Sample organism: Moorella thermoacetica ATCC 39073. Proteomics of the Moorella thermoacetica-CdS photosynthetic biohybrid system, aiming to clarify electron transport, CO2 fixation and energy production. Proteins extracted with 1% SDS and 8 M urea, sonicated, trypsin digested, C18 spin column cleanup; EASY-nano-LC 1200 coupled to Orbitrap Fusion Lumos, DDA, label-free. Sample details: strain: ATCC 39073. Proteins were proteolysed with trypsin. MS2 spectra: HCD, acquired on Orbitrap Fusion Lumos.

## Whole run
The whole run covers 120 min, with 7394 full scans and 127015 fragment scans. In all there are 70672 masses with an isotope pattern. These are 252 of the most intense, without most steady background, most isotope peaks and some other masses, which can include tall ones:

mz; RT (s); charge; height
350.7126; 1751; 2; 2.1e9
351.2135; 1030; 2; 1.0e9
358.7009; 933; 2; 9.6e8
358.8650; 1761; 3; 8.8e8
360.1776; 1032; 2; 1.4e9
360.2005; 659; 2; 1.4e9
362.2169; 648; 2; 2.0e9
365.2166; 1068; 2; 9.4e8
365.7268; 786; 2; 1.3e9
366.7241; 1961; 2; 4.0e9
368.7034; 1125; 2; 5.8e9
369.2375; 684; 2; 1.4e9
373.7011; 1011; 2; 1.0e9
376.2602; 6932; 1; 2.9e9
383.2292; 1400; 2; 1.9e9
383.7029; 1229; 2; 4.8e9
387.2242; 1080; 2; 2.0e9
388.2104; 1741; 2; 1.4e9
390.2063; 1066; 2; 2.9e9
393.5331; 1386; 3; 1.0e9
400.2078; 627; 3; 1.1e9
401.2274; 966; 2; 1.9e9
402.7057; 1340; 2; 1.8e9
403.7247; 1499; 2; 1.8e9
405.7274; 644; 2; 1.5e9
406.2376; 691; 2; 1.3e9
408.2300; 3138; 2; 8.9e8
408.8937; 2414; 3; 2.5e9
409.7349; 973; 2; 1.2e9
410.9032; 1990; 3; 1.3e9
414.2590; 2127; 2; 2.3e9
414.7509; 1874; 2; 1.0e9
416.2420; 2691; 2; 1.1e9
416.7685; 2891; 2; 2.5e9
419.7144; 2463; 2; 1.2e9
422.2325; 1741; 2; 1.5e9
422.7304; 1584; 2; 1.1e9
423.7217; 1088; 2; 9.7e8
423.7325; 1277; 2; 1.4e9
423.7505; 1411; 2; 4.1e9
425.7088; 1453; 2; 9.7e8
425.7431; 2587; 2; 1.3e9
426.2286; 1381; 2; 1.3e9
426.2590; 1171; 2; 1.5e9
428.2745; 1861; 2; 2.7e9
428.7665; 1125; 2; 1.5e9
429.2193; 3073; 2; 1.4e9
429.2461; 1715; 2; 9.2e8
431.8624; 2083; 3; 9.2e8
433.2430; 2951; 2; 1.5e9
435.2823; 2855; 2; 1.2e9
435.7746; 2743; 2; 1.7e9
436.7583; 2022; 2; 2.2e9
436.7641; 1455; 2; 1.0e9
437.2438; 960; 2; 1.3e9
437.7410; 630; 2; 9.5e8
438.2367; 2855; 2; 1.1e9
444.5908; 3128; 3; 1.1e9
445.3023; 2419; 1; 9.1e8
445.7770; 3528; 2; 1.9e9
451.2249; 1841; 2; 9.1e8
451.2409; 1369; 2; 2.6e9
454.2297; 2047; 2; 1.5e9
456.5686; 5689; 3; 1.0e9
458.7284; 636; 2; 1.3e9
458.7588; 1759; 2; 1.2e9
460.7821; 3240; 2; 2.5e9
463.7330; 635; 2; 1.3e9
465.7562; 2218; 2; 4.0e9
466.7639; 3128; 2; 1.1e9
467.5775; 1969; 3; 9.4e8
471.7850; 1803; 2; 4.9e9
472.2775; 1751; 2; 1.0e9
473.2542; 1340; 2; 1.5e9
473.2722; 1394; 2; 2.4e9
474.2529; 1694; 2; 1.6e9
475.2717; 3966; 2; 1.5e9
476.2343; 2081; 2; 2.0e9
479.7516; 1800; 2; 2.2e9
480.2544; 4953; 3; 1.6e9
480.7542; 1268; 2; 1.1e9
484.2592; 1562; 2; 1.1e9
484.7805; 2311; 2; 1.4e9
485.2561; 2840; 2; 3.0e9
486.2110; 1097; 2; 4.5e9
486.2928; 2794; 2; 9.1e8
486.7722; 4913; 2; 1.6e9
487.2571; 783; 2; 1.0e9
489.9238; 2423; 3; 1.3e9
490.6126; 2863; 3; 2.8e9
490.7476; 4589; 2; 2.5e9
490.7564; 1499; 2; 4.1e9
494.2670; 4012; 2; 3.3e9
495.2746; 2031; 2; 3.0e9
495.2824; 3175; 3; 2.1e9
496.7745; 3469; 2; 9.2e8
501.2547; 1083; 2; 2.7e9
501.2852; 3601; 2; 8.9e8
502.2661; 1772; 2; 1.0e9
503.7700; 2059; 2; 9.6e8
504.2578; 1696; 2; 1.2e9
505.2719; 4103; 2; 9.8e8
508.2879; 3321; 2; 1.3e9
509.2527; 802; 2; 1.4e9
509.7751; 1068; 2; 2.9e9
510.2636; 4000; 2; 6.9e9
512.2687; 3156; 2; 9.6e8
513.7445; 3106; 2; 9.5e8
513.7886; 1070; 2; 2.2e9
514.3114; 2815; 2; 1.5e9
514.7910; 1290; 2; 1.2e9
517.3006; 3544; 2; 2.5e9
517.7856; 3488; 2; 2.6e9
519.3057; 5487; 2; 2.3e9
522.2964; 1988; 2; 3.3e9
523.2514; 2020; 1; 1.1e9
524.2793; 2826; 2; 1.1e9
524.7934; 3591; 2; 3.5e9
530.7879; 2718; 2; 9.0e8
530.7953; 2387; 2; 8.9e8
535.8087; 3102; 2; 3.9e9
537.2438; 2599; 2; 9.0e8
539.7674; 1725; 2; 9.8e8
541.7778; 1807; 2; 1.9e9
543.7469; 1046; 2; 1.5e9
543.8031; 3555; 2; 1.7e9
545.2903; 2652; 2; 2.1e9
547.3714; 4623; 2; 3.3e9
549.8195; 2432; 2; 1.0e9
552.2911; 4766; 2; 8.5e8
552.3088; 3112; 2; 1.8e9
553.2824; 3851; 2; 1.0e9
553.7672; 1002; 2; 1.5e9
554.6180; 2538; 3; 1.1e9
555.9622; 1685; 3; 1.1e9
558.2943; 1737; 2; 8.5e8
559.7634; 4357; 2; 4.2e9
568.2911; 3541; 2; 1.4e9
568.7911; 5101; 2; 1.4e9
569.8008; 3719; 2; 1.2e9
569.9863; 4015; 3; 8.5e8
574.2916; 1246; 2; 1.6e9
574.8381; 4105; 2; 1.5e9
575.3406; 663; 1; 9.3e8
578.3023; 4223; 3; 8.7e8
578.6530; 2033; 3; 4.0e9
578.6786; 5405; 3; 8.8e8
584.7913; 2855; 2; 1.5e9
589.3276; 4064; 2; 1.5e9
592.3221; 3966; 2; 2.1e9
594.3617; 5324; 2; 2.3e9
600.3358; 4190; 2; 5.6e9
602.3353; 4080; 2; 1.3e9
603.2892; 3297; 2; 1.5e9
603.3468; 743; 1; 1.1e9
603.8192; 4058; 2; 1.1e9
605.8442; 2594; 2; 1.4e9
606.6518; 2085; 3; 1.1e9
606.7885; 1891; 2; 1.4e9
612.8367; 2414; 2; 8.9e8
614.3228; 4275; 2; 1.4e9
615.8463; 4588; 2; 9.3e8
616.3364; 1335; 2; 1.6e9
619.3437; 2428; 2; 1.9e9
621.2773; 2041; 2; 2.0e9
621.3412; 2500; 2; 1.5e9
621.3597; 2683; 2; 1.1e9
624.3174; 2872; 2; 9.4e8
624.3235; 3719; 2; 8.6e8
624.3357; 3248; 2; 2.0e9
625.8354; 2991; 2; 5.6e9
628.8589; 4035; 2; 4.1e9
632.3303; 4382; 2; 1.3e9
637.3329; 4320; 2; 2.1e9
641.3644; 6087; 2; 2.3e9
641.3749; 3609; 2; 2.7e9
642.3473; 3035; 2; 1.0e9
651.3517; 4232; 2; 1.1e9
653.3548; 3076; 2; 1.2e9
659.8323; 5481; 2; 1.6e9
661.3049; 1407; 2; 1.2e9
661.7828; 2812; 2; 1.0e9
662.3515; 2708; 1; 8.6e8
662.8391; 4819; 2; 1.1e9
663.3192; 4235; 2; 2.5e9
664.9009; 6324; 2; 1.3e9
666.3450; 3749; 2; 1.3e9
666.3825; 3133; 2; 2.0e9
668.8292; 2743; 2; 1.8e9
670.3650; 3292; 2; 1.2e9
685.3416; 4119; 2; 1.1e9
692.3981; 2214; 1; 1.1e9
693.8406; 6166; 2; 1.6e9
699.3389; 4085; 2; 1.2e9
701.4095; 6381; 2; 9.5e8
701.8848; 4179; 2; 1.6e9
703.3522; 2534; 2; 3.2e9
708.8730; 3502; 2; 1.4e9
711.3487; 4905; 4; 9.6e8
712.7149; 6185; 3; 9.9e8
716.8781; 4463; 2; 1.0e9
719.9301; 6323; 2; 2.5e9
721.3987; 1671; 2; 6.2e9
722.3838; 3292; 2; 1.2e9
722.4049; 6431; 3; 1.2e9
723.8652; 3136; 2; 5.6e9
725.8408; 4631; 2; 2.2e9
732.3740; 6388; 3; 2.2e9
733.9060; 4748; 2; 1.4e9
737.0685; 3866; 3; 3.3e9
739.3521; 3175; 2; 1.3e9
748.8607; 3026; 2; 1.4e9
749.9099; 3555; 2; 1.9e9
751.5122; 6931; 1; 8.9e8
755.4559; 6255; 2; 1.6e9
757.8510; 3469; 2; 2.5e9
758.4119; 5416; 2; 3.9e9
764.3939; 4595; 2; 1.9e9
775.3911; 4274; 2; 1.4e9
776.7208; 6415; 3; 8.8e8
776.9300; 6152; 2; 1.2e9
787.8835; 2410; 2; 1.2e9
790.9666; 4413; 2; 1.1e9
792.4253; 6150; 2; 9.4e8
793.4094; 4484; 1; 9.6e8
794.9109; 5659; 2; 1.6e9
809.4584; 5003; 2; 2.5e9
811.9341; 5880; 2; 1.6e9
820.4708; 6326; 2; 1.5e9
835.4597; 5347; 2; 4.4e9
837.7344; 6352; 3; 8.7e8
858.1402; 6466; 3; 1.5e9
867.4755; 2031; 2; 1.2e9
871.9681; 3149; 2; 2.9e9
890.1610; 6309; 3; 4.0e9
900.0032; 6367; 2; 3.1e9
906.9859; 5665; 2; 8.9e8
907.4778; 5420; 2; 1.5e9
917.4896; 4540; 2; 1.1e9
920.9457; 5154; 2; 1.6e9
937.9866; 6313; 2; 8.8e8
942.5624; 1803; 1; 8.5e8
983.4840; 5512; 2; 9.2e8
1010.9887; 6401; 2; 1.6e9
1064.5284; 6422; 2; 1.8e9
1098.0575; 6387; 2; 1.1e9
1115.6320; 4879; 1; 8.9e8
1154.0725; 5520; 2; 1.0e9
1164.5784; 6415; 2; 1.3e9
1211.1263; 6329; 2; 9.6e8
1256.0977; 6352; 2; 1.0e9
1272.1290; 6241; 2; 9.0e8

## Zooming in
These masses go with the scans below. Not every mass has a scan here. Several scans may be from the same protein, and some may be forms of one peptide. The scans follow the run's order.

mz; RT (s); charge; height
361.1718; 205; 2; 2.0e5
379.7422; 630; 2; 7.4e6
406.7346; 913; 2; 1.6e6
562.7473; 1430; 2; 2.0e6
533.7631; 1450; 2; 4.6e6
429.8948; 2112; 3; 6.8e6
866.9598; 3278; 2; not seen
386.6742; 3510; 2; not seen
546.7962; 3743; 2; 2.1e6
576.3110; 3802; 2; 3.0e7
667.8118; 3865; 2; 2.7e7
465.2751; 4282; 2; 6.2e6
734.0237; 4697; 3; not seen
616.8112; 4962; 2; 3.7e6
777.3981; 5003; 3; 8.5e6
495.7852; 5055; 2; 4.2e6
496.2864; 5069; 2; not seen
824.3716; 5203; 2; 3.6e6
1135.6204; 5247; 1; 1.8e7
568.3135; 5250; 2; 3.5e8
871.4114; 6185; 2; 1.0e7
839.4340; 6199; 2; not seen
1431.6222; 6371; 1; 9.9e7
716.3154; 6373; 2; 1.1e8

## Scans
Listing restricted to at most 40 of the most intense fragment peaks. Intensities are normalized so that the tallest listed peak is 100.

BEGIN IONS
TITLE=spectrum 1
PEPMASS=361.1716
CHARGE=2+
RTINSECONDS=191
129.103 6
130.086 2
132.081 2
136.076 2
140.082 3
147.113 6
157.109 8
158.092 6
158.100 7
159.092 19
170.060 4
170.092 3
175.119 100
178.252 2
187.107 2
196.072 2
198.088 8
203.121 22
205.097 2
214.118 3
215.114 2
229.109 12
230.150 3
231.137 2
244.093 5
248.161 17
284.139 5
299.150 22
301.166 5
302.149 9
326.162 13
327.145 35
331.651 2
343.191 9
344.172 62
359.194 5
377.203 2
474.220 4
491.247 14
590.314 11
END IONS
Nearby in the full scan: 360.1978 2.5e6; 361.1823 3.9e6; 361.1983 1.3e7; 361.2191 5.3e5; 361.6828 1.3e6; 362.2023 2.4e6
Possible identities: no peptide assigned

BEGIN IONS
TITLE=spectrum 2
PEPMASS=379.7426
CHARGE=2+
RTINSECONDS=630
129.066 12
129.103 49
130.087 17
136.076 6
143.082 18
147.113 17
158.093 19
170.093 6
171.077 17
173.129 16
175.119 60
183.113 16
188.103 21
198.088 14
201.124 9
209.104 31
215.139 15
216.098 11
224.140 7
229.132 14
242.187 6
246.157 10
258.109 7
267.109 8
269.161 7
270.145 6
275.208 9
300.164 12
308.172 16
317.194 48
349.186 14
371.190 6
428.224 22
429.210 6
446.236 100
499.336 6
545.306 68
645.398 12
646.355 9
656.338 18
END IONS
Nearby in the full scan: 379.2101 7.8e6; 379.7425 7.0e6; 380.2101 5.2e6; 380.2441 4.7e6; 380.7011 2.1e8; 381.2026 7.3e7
Possible identities: {"ELAGIKK": "40%", "something else": "60%"}
Source protein: Stage IV sporulation protein A (Moth_1319, Q2RIV7), if the peptide is right
Interpreted peaks: {"147.113": "y(1)", "275.208": "y(2)", "371.190": "b(4)", "129.103": "y(1)-H2O", "130.087": "y(1)-NH3", "215.139": "a(2)"}
Likely also present: NTVEAAR, charge 2, m/z 380.70; its peaks: y(1) 175.119, b(2) 216.098, y(2) 246.157, y(3) 317.194, y(4) 446.236, y(5) 545.306, y(6) 646.355

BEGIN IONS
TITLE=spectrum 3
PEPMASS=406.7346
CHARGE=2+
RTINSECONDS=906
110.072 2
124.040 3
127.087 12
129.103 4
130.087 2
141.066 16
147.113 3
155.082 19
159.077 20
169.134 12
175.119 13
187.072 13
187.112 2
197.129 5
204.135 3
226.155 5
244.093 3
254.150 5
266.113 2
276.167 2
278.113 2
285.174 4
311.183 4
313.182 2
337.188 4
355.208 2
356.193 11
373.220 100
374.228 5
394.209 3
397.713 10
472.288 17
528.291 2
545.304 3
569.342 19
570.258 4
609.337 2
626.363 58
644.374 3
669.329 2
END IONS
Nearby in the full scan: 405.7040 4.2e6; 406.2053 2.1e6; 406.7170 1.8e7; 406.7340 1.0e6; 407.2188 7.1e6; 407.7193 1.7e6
Possible identities: {"APVIEQR": "95%"}
Source protein: Vesicle-fusing ATPase (Moth_1077, Q2RJJ8)
Interpreted peaks: {"175.119": "y(1)", "545.304": "y(4)", "644.374": "y(5)", "626.363": "y(5)-H2O"}
Likely also present: GEGPVPTR, charge 2, m/z 406.72; its peaks: b(2) 187.072, b(3) 244.093, y(2) 276.167, y(3) 373.220, y(4) 472.288, y(5) 569.342

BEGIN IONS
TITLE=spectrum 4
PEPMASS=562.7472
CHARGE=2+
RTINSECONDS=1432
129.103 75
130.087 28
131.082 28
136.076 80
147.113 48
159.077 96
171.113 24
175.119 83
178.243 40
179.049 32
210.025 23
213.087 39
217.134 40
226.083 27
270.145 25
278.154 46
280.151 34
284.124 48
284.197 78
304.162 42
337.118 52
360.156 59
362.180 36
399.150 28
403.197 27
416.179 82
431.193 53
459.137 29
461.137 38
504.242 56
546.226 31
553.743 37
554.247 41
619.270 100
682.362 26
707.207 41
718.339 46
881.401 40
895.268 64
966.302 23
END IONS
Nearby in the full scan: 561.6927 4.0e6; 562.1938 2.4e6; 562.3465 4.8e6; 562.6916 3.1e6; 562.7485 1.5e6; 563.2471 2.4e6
Possible identities: {"QDYVDAEER": "99%"}
Source protein: Stage IV sporulation protein A (Moth_1319, Q2RIV7)
Interpreted peaks: {"175.119": "y(1)", "304.162": "y(2)", "504.242": "y(4)", "619.270": "y(5)", "718.339": "y(6)", "881.401": "y(7)", "416.179": "y(3)-NH3", "226.083": "b(2)-H2O", "553.743": "prec-H2O++", "136.076": "imm Y", "554.247": "prec-H2O++ M+1"}

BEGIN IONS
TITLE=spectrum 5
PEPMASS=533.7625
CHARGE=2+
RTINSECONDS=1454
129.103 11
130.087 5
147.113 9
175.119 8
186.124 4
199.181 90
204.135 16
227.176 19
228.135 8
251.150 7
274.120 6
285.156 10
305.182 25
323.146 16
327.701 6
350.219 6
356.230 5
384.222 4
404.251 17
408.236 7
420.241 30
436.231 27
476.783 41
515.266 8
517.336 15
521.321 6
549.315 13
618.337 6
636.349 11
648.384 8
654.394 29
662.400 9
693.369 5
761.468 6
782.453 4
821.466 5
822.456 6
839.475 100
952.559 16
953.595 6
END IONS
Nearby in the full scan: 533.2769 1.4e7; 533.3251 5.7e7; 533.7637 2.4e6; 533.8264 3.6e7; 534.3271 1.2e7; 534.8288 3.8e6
Possible identities: {"LGENEYVSR": "60%", "something else": "40%"}
Source protein: Stage IV sporulation protein A (Moth_1319, Q2RIV7), if the peptide is right
Interpreted peaks: {"175.119": "y(1)"}

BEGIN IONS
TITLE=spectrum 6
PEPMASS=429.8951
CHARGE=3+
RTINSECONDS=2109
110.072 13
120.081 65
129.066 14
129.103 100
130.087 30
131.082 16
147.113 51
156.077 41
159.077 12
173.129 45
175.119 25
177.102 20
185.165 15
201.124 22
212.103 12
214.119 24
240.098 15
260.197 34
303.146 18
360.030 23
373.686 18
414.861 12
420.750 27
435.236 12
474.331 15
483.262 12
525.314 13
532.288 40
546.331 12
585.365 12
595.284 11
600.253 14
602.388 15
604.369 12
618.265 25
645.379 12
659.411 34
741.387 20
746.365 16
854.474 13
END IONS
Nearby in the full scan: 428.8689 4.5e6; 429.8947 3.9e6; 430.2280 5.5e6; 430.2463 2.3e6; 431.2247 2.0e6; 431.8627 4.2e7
Possible identities: {"TGFQITDHQLK": "95%"}
Source protein: Ferric uptake regulator, Fur family (Moth_1147, Q2RJC8)
Interpreted peaks: {"147.113": "y(1)", "260.197": "y(2)", "525.314": "y(4)", "741.387": "y(6)", "854.474": "y(7)", "159.077": "b(2)", "129.103": "y(1)-H2O", "130.087": "y(1)-NH3", "131.082": "a(2)", "110.072": "imm H", "120.081": "imm F"}

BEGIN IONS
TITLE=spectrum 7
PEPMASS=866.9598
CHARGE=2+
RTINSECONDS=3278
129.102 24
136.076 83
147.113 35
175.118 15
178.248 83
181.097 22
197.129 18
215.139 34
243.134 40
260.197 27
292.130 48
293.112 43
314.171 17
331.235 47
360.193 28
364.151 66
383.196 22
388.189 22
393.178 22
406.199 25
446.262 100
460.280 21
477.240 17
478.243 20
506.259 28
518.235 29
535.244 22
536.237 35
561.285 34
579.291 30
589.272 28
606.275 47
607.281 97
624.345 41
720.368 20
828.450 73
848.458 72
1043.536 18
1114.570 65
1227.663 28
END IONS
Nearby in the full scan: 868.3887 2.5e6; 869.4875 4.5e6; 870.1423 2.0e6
Possible identities: {"ITYQIANTPAVDPTTK": "99%"}
Source protein: Flagellar motor switch protein FliG (Moth_0772, Q2RKE9)
Interpreted peaks: {"147.113": "y(1)", "446.262": "y(4)", "561.285": "y(5)", "828.450": "y(8)", "1043.536": "y(10)", "1114.570": "y(11)", "1227.663": "y(12)", "215.139": "b(2)", "506.259": "b(4)", "129.102": "y(1)-H2O", "197.129": "b(2)-H2O", "360.193": "b(3)-H2O", "393.178": "int(TYQ)", "136.076": "imm Y"}

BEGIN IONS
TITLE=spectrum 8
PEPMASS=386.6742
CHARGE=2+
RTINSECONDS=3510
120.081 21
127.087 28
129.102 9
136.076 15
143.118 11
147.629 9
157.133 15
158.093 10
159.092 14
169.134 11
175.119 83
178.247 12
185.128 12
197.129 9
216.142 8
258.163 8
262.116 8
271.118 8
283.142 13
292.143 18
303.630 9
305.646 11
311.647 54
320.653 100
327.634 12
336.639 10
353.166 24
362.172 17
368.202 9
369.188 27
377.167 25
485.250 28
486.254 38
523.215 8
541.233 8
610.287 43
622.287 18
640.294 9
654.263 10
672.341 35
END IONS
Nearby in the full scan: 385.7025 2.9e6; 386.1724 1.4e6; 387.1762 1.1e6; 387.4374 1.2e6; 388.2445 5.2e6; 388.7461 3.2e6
Possible identities: unidentified

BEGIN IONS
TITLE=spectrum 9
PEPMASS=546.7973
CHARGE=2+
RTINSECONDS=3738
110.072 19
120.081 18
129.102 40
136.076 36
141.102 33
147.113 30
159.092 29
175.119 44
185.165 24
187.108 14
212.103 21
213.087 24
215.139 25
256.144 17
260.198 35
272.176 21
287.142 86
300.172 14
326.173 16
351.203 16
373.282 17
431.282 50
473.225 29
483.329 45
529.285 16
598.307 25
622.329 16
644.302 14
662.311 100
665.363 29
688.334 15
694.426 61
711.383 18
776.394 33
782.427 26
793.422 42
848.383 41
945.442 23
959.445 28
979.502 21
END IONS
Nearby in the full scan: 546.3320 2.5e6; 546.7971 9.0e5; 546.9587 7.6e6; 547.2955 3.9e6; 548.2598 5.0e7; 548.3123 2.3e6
Possible identities: {"IWQTNVFGK": "99%"}
Source protein: Stage IV sporulation protein A (Moth_1319, Q2RIV7)
Interpreted peaks: {"147.113": "y(1)", "351.203": "y(3)", "665.363": "y(6)", "793.422": "y(7)", "979.502": "y(8)", "300.172": "b(2)", "129.102": "y(1)-H2O", "187.108": "y(2)-NH3", "776.394": "y(7)-NH3", "272.176": "a(2)", "120.081": "imm F", "159.092": "imm W"}
Likely also present: KQLLPNPWDTAAER, charge 3, m/z 546.96; its peaks: y(1) 175.119, b(4) 483.329, y(6) 662.311, b(6) 694.426, y(8) 945.442

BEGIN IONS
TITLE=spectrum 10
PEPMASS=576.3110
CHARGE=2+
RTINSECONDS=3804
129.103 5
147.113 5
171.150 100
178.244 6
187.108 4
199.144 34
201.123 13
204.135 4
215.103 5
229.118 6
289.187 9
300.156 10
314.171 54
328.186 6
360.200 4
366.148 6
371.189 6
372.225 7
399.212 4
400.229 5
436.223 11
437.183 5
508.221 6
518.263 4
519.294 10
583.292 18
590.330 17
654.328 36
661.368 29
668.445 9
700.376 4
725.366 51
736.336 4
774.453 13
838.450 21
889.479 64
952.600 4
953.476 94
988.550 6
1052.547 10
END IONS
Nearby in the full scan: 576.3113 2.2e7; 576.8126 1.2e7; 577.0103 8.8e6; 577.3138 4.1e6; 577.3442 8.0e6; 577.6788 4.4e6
Possible identities: {"VVDLAAFM(+15.99)AAK": "99%"}
Source protein: Glyceraldehyde-3-phosphate dehydrogenase (Moth_0262, Q2RLU2)
Interpreted peaks: {"147.113": "y(1)", "289.187": "y(3)", "436.223": "y(4)", "583.292": "y(5)", "654.328": "y(6)", "725.366": "y(7)", "838.450": "y(8)", "953.476": "y(9)", "1052.547": "y(10)", "199.144": "b(2)", "314.171": "b(3)", "129.103": "y(1)-H2O", "201.123": "y(2)-NH3", "372.225": "y(4)-CH4SO", "519.294": "y(5)-CH4SO", "590.330": "y(6)-CH4SO", "661.368": "y(7)-CH4SO", "774.453": "y(8)-CH4SO", "889.479": "y(9)-CH4SO", "988.550": "y(10)-CH4SO", "518.263": "y(10)-NH3++", "171.150": "a(2)", "187.108": "int(VD-CO)", "215.103": "int(VD)", "229.118": "int(DL)", "300.156": "int(DLA)", "328.186": "int(VDL)", "366.148": "int(AFM(+15.99))", "437.183": "int(AAFM(+15.99))"}

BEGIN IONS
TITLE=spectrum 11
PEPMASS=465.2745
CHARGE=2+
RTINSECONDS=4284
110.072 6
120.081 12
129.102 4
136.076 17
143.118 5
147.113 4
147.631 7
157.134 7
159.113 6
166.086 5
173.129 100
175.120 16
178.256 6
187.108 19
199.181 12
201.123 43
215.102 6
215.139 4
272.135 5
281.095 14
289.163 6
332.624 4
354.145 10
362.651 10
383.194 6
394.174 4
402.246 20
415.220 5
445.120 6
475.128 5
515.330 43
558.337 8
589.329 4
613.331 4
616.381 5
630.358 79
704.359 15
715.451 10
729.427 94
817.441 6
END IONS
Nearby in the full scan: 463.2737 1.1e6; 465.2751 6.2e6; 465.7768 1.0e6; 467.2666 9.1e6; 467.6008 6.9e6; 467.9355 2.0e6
Possible identities: {"SLVDILNR": "99%"}
Source protein: Flagellar motor switch protein FliG (Moth_0772, Q2RKE9)
Interpreted peaks: {"175.120": "y(1)", "289.163": "y(2)", "402.246": "y(3)", "515.330": "y(4)", "630.358": "y(5)", "729.427": "y(6)", "201.123": "b(2)", "415.220": "b(4)", "272.135": "y(2)-NH3", "613.331": "y(5)-NH3", "173.129": "a(2)", "187.108": "int(VD-CO)", "215.102": "int(VD)"}

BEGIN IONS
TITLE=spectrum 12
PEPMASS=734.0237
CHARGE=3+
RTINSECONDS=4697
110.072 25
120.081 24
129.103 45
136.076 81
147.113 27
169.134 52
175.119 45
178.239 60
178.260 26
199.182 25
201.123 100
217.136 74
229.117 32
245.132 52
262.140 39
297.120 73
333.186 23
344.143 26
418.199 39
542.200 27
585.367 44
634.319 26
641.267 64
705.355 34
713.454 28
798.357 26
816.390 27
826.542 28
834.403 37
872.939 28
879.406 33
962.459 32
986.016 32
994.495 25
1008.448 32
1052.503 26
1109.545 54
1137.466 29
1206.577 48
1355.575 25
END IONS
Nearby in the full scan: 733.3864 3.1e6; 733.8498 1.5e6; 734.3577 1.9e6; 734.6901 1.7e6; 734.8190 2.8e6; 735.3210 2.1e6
Possible identities: {"TPWFEHPVPFQEAAETGTR": "90%"}
Source protein: Stage IV sporulation protein A (Moth_1319, Q2RIV7)
Interpreted peaks: {"175.119": "y(1)", "333.186": "y(3)", "634.319": "y(6)", "705.355": "y(7)", "834.403": "y(8)", "962.459": "y(9)", "1206.577": "y(11)", "798.357": "b(6)", "816.390": "y(8)-H2O", "110.072": "imm H", "120.081": "imm F"}

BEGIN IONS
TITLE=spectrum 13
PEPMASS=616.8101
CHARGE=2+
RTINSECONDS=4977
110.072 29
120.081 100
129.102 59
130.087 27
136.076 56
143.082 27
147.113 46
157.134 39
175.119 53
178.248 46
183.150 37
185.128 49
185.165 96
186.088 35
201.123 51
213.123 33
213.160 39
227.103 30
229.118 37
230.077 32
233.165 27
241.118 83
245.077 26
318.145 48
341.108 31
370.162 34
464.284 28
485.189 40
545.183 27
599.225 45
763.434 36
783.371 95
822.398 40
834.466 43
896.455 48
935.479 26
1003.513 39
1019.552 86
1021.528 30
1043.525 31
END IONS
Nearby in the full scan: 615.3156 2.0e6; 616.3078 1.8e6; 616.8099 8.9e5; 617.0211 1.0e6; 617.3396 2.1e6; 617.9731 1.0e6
Possible identities: {"STFITQFMEK picked at isotope +1": "90%"}
Source protein: Stage IV sporulation protein A (Moth_1319, Q2RIV7)
Interpreted peaks: {"147.113": "y(1)", "783.371": "y(6)", "896.455": "y(7)", "1043.525": "y(8)", "129.102": "y(1)-H2O", "130.087": "y(1)-NH3", "318.145": "b(3)-H2O", "120.081": "imm F"}

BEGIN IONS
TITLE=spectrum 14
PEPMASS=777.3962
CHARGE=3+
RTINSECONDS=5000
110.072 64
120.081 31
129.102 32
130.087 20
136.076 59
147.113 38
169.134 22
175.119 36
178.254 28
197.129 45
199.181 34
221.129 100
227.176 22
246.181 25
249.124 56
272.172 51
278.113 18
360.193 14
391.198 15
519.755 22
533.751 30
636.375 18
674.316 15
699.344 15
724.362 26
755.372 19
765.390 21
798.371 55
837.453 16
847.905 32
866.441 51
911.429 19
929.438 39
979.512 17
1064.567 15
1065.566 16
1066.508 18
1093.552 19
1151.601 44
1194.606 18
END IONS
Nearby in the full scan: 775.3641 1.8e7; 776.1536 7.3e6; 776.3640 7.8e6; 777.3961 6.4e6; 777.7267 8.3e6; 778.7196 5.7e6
Possible identities: {"TFLEHATEHLSAEEVYNIVK": "99%"}
Source protein: Ferric uptake regulator, Fur family (Moth_1147, Q2RJC8)
Interpreted peaks: {"147.113": "y(1)", "246.181": "y(2)", "636.375": "y(5)", "1064.567": "y(9)", "1151.601": "y(10)", "249.124": "b(2)", "699.344": "b(6)", "929.438": "b(8)", "1066.508": "b(9)", "533.751": "b(9)++", "798.371": "b(14)++", "847.905": "b(15)++", "129.102": "y(1)-H2O", "130.087": "y(1)-NH3", "911.429": "b(8)-H2O", "221.129": "a(2)", "278.113": "int(YN)", "391.198": "int(YNI)", "110.072": "imm H", "120.081": "imm F", "136.076": "imm Y", "1065.566": "y(9) M+1"}

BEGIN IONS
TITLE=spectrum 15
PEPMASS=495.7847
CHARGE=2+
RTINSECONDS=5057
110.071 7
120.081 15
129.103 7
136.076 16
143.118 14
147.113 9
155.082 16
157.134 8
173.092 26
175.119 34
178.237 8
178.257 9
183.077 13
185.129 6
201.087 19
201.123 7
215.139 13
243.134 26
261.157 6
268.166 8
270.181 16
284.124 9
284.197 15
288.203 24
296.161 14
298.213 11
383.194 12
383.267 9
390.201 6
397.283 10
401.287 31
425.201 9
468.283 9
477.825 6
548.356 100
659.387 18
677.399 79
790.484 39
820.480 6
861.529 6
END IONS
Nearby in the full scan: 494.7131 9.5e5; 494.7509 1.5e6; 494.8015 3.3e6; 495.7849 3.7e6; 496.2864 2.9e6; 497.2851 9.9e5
Possible identities: {"EALEFLLR": "99%"}
Source protein: Vesicle-fusing ATPase (Moth_1077, Q2RJJ8)
Interpreted peaks: {"175.119": "y(1)", "288.203": "y(2)", "401.287": "y(3)", "548.356": "y(4)", "677.399": "y(5)", "790.484": "y(6)", "201.087": "b(2)", "659.387": "y(5)-H2O", "183.077": "b(2)-H2O", "296.161": "b(3)-H2O", "425.201": "b(4)-H2O", "173.092": "a(2)", "157.134": "int(AL-CO)", "185.129": "int(AL)", "215.139": "int(LE-CO)", "243.134": "int(LE)", "390.201": "int(LEF)", "120.081": "imm F"}

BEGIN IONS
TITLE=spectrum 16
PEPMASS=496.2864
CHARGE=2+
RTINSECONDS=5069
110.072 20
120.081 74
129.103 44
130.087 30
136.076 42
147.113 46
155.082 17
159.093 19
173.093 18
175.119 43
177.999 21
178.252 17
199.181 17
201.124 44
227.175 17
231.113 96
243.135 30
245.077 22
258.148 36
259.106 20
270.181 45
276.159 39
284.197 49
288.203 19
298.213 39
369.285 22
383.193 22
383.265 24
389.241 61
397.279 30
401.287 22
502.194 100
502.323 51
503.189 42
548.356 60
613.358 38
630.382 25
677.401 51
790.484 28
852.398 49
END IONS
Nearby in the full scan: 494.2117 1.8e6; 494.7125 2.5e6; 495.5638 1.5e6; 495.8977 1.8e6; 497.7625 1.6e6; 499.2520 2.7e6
Possible identities: {"EALEFLLR picked at isotope +1": "99%"}
Source protein: Vesicle-fusing ATPase (Moth_1077, Q2RJJ8)
Interpreted peaks: {"175.119": "y(1)", "288.203": "y(2)", "401.287": "y(3)", "548.356": "y(4)", "677.401": "y(5)", "790.484": "y(6)", "173.093": "a(2)", "120.081": "imm F"}

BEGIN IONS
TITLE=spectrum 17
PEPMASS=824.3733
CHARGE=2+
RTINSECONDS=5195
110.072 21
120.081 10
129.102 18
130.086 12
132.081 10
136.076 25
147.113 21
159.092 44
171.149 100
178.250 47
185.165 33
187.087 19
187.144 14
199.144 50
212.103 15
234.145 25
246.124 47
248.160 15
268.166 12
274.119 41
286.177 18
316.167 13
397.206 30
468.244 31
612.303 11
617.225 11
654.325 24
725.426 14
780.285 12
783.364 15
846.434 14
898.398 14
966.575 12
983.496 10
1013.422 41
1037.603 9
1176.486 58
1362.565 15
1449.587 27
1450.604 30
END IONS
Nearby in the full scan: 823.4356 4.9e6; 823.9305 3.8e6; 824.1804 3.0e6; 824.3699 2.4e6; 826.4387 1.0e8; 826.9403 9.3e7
Possible identities: {"VVSWYDN(+0.98)EWAYSK": "99%"}
Source protein: Glyceraldehyde-3-phosphate dehydrogenase (Moth_0262, Q2RLU2)
Interpreted peaks: {"147.113": "y(1)", "234.145": "y(2)", "397.206": "y(3)", "468.244": "y(4)", "654.325": "y(5)", "783.364": "y(6)", "898.398": "y(7)", "1013.422": "y(8)", "1176.486": "y(9)", "1362.565": "y(10)", "1449.587": "y(11)", "199.144": "b(2)", "286.177": "b(3)", "129.102": "y(1)-H2O", "130.086": "y(1)-NH3", "268.166": "b(3)-H2O", "171.149": "a(2)", "246.124": "int(SW-CO)", "274.119": "int(SW)", "136.076": "imm Y", "159.092": "imm W"}

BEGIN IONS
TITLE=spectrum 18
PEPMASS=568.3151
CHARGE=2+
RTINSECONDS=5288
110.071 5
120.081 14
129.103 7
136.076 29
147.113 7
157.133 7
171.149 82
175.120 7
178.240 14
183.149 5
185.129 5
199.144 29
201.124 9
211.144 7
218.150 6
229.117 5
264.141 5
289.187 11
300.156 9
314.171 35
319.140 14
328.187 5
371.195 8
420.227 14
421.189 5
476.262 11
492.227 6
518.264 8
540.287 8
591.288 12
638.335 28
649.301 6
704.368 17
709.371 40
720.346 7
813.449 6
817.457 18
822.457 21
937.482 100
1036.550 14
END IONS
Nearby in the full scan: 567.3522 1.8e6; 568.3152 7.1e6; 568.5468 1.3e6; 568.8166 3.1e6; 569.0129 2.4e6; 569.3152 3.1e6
Relative to scan 10, the neutral mass is about 15.99 Da lighter. Recurring here: that scan's b(2), b(3), y(1) and y(3). Shifted by that mass: scan 10's y(4) to 420.227, y(6) to 638.335, y(7) to 709.371, y(8) to 822.457, y(9) to 937.482.
Possible identities: {"VVDLAAFMAAK": "99%"}
Source protein: Glyceraldehyde-3-phosphate dehydrogenase (Moth_0262, Q2RLU2)
Interpreted peaks: {"147.113": "y(1)", "218.150": "y(2)", "289.187": "y(3)", "420.227": "y(4)", "638.335": "y(6)", "709.371": "y(7)", "822.457": "y(8)", "937.482": "y(9)", "1036.550": "y(10)", "199.144": "b(2)", "314.171": "b(3)", "129.103": "y(1)-H2O", "201.124": "y(2)-NH3", "171.149": "a(2)", "157.133": "int(LA-CO)", "185.129": "int(LA)", "229.117": "int(DL)", "300.156": "int(DLA)", "328.187": "int(VDL)", "371.195": "int(DLAA)", "421.189": "int(AAFM)", "120.081": "imm F"}

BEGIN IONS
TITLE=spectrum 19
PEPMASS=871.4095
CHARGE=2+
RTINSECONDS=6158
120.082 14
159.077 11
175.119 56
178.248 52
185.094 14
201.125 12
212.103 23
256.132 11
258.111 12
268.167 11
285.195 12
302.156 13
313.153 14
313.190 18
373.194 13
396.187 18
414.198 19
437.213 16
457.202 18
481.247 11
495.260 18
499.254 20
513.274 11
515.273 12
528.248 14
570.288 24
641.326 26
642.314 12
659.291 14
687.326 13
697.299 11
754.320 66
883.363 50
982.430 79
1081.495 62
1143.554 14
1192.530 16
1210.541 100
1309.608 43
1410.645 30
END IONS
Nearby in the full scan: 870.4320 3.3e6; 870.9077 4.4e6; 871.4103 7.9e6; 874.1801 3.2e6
Possible identities: no peptide assigned
A peptide near this m/z would explain some peaks: GTATTVEVVEGMEFDR, charge 2, m/z 870.91; its peaks: b(2) 159.077, y(1) 175.119, y(3) 437.213, y(5) 697.299, y(6) 754.320, y(7) 883.363, y(8) 982.430, y(9) 1081.495, y(10) 1210.541, y(11) 1309.608

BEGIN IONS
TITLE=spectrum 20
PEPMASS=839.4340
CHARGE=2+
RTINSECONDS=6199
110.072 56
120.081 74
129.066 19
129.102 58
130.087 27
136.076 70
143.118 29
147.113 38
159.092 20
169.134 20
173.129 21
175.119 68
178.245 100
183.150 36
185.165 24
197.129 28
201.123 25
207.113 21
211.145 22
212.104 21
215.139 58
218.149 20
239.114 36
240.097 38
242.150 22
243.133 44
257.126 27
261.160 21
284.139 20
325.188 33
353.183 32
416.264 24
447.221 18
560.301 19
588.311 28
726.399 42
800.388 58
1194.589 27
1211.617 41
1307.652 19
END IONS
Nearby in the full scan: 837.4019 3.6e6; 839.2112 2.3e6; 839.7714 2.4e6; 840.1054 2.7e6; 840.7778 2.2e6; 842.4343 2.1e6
Possible identities: {"QQIIDEFLELNDAK picked at isotope +2": "90%"}
Source protein: Flagellar motor switch protein FliG (Moth_0772, Q2RKE9)
Interpreted peaks: {"147.113": "y(1)", "218.149": "y(2)", "447.221": "y(4)", "560.301": "y(5)", "257.126": "b(2)", "129.102": "y(1)-H2O", "130.087": "y(1)-NH3", "201.123": "y(2)-NH3", "239.114": "b(2)-H2O", "240.097": "b(2)-NH3", "353.183": "b(3)-NH3", "1211.617": "b(10)-H2O", "120.081": "imm F"}

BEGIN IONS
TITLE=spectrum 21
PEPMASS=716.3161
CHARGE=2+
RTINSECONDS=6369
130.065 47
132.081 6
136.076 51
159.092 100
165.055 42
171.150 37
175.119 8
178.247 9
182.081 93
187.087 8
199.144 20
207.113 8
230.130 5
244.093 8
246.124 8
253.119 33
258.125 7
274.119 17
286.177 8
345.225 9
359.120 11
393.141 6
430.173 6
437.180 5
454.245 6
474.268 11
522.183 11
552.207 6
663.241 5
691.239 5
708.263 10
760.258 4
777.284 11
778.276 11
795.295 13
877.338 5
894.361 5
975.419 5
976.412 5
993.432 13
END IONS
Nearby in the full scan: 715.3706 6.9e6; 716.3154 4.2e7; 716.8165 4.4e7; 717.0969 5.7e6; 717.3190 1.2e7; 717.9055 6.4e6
Possible identities: {"VVSWYDNEWAY": "99%"}
Source protein: Glyceraldehyde-3-phosphate dehydrogenase (Moth_0262, Q2RLU2)
Interpreted peaks: {"182.081": "y(1)", "253.119": "y(2)", "199.144": "b(2)", "286.177": "b(3)", "993.432": "b(8)", "454.245": "b(4)-H2O", "975.419": "b(8)-H2O", "976.412": "b(8)-NH3", "171.150": "a(2)", "230.130": "int(WA-CO)", "244.093": "int(NE)", "246.124": "int(SW-CO)", "258.125": "int(WA)", "274.119": "int(SW)", "359.120": "int(DNE)", "393.141": "int(YDN)", "430.173": "int(NEW)", "437.180": "int(SWY)", "522.183": "int(YDNE)", "552.207": "int(SWYD)", "136.076": "imm Y", "159.092": "imm W"}

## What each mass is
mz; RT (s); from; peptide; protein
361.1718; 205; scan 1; unassigned; -
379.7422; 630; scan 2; ELAGIKK (only a guess); Stage IV sporulation protein A (Q2RIV7), if the peptide is right
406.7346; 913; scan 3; APVIEQR; Vesicle-fusing ATPase (Q2RJJ8)
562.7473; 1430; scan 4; QDYVDAEER; Stage IV sporulation protein A (Q2RIV7)
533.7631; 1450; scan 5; LGENEYVSR (uncertain); Stage IV sporulation protein A (Q2RIV7), if the peptide is right
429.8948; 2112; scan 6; TGFQITDHQLK; Ferric uptake regulator, Fur family (Q2RJC8)
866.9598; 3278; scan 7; ITYQIANTPAVDPTTK; Flagellar motor switch protein FliG (Q2RKE9)
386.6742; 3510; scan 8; unassigned; -
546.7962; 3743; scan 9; IWQTNVFGK; Stage IV sporulation protein A (Q2RIV7)
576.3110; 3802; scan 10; VVDLAAFM(+15.99)AAK; Glyceraldehyde-3-phosphate dehydrogenase (Q2RLU2)
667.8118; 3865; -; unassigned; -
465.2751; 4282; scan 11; SLVDILNR; Flagellar motor switch protein FliG (Q2RKE9)
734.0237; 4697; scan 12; TPWFEHPVPFQEAAETGTR; Stage IV sporulation protein A (Q2RIV7)
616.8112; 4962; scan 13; STFITQFMEK picked at isotope +1; Stage IV sporulation protein A (Q2RIV7)
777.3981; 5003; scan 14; TFLEHATEHLSAEEVYNIVK; Ferric uptake regulator, Fur family (Q2RJC8)
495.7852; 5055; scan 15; EALEFLLR; Vesicle-fusing ATPase (Q2RJJ8)
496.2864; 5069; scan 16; EALEFLLR picked at isotope +1; Vesicle-fusing ATPase (Q2RJJ8)
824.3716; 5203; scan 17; VVSWYDN(+0.98)EWAYSK; Glyceraldehyde-3-phosphate dehydrogenase (Q2RLU2)
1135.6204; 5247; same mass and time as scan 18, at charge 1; VVDLAAFMAAK; Glyceraldehyde-3-phosphate dehydrogenase (Q2RLU2)
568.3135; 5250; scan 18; VVDLAAFMAAK; Glyceraldehyde-3-phosphate dehydrogenase (Q2RLU2)
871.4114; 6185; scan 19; unassigned; -
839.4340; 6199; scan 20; QQIIDEFLELNDAK picked at isotope +2; Flagellar motor switch protein FliG (Q2RKE9)
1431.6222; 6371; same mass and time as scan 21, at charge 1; VVSWYDNEWAY; Glyceraldehyde-3-phosphate dehydrogenase (Q2RLU2)
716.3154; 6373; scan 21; VVSWYDNEWAY; Glyceraldehyde-3-phosphate dehydrogenase (Q2RLU2)

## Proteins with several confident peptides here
- Scans 3, 15 and 16: 2 peptides of Vesicle-fusing ATPase (Moth_1077, Q2RJJ8). These scans cover residues 79-86 and 296-302 of its 494 residues.
- Scans 4, 9, 12 and 13: 4 peptides of Stage IV sporulation protein A (Moth_1319, Q2RIV7). These scans cover residues 31-40, 120-138, 163-171 and 439-447 of its 492 residues. Scans 2 and 5 may belong here too.
- Scans 6 and 14: 2 peptides of Ferric uptake regulator, Fur family (Moth_1147, Q2RJC8). These scans cover residues 29-48 and 124-134 of its 155 residues.
- Scans 7, 11 and 20: 3 peptides of Flagellar motor switch protein FliG (Moth_0772, Q2RKE9). These scans cover residues 40-69 and 201-208 of its 336 residues.
- Scans 10, 17, 18 and 21: 3 peptides of Glyceraldehyde-3-phosphate dehydrogenase (Moth_0262, Q2RLU2). These scans cover residues 309-321 and 323-333 of its 335 residues.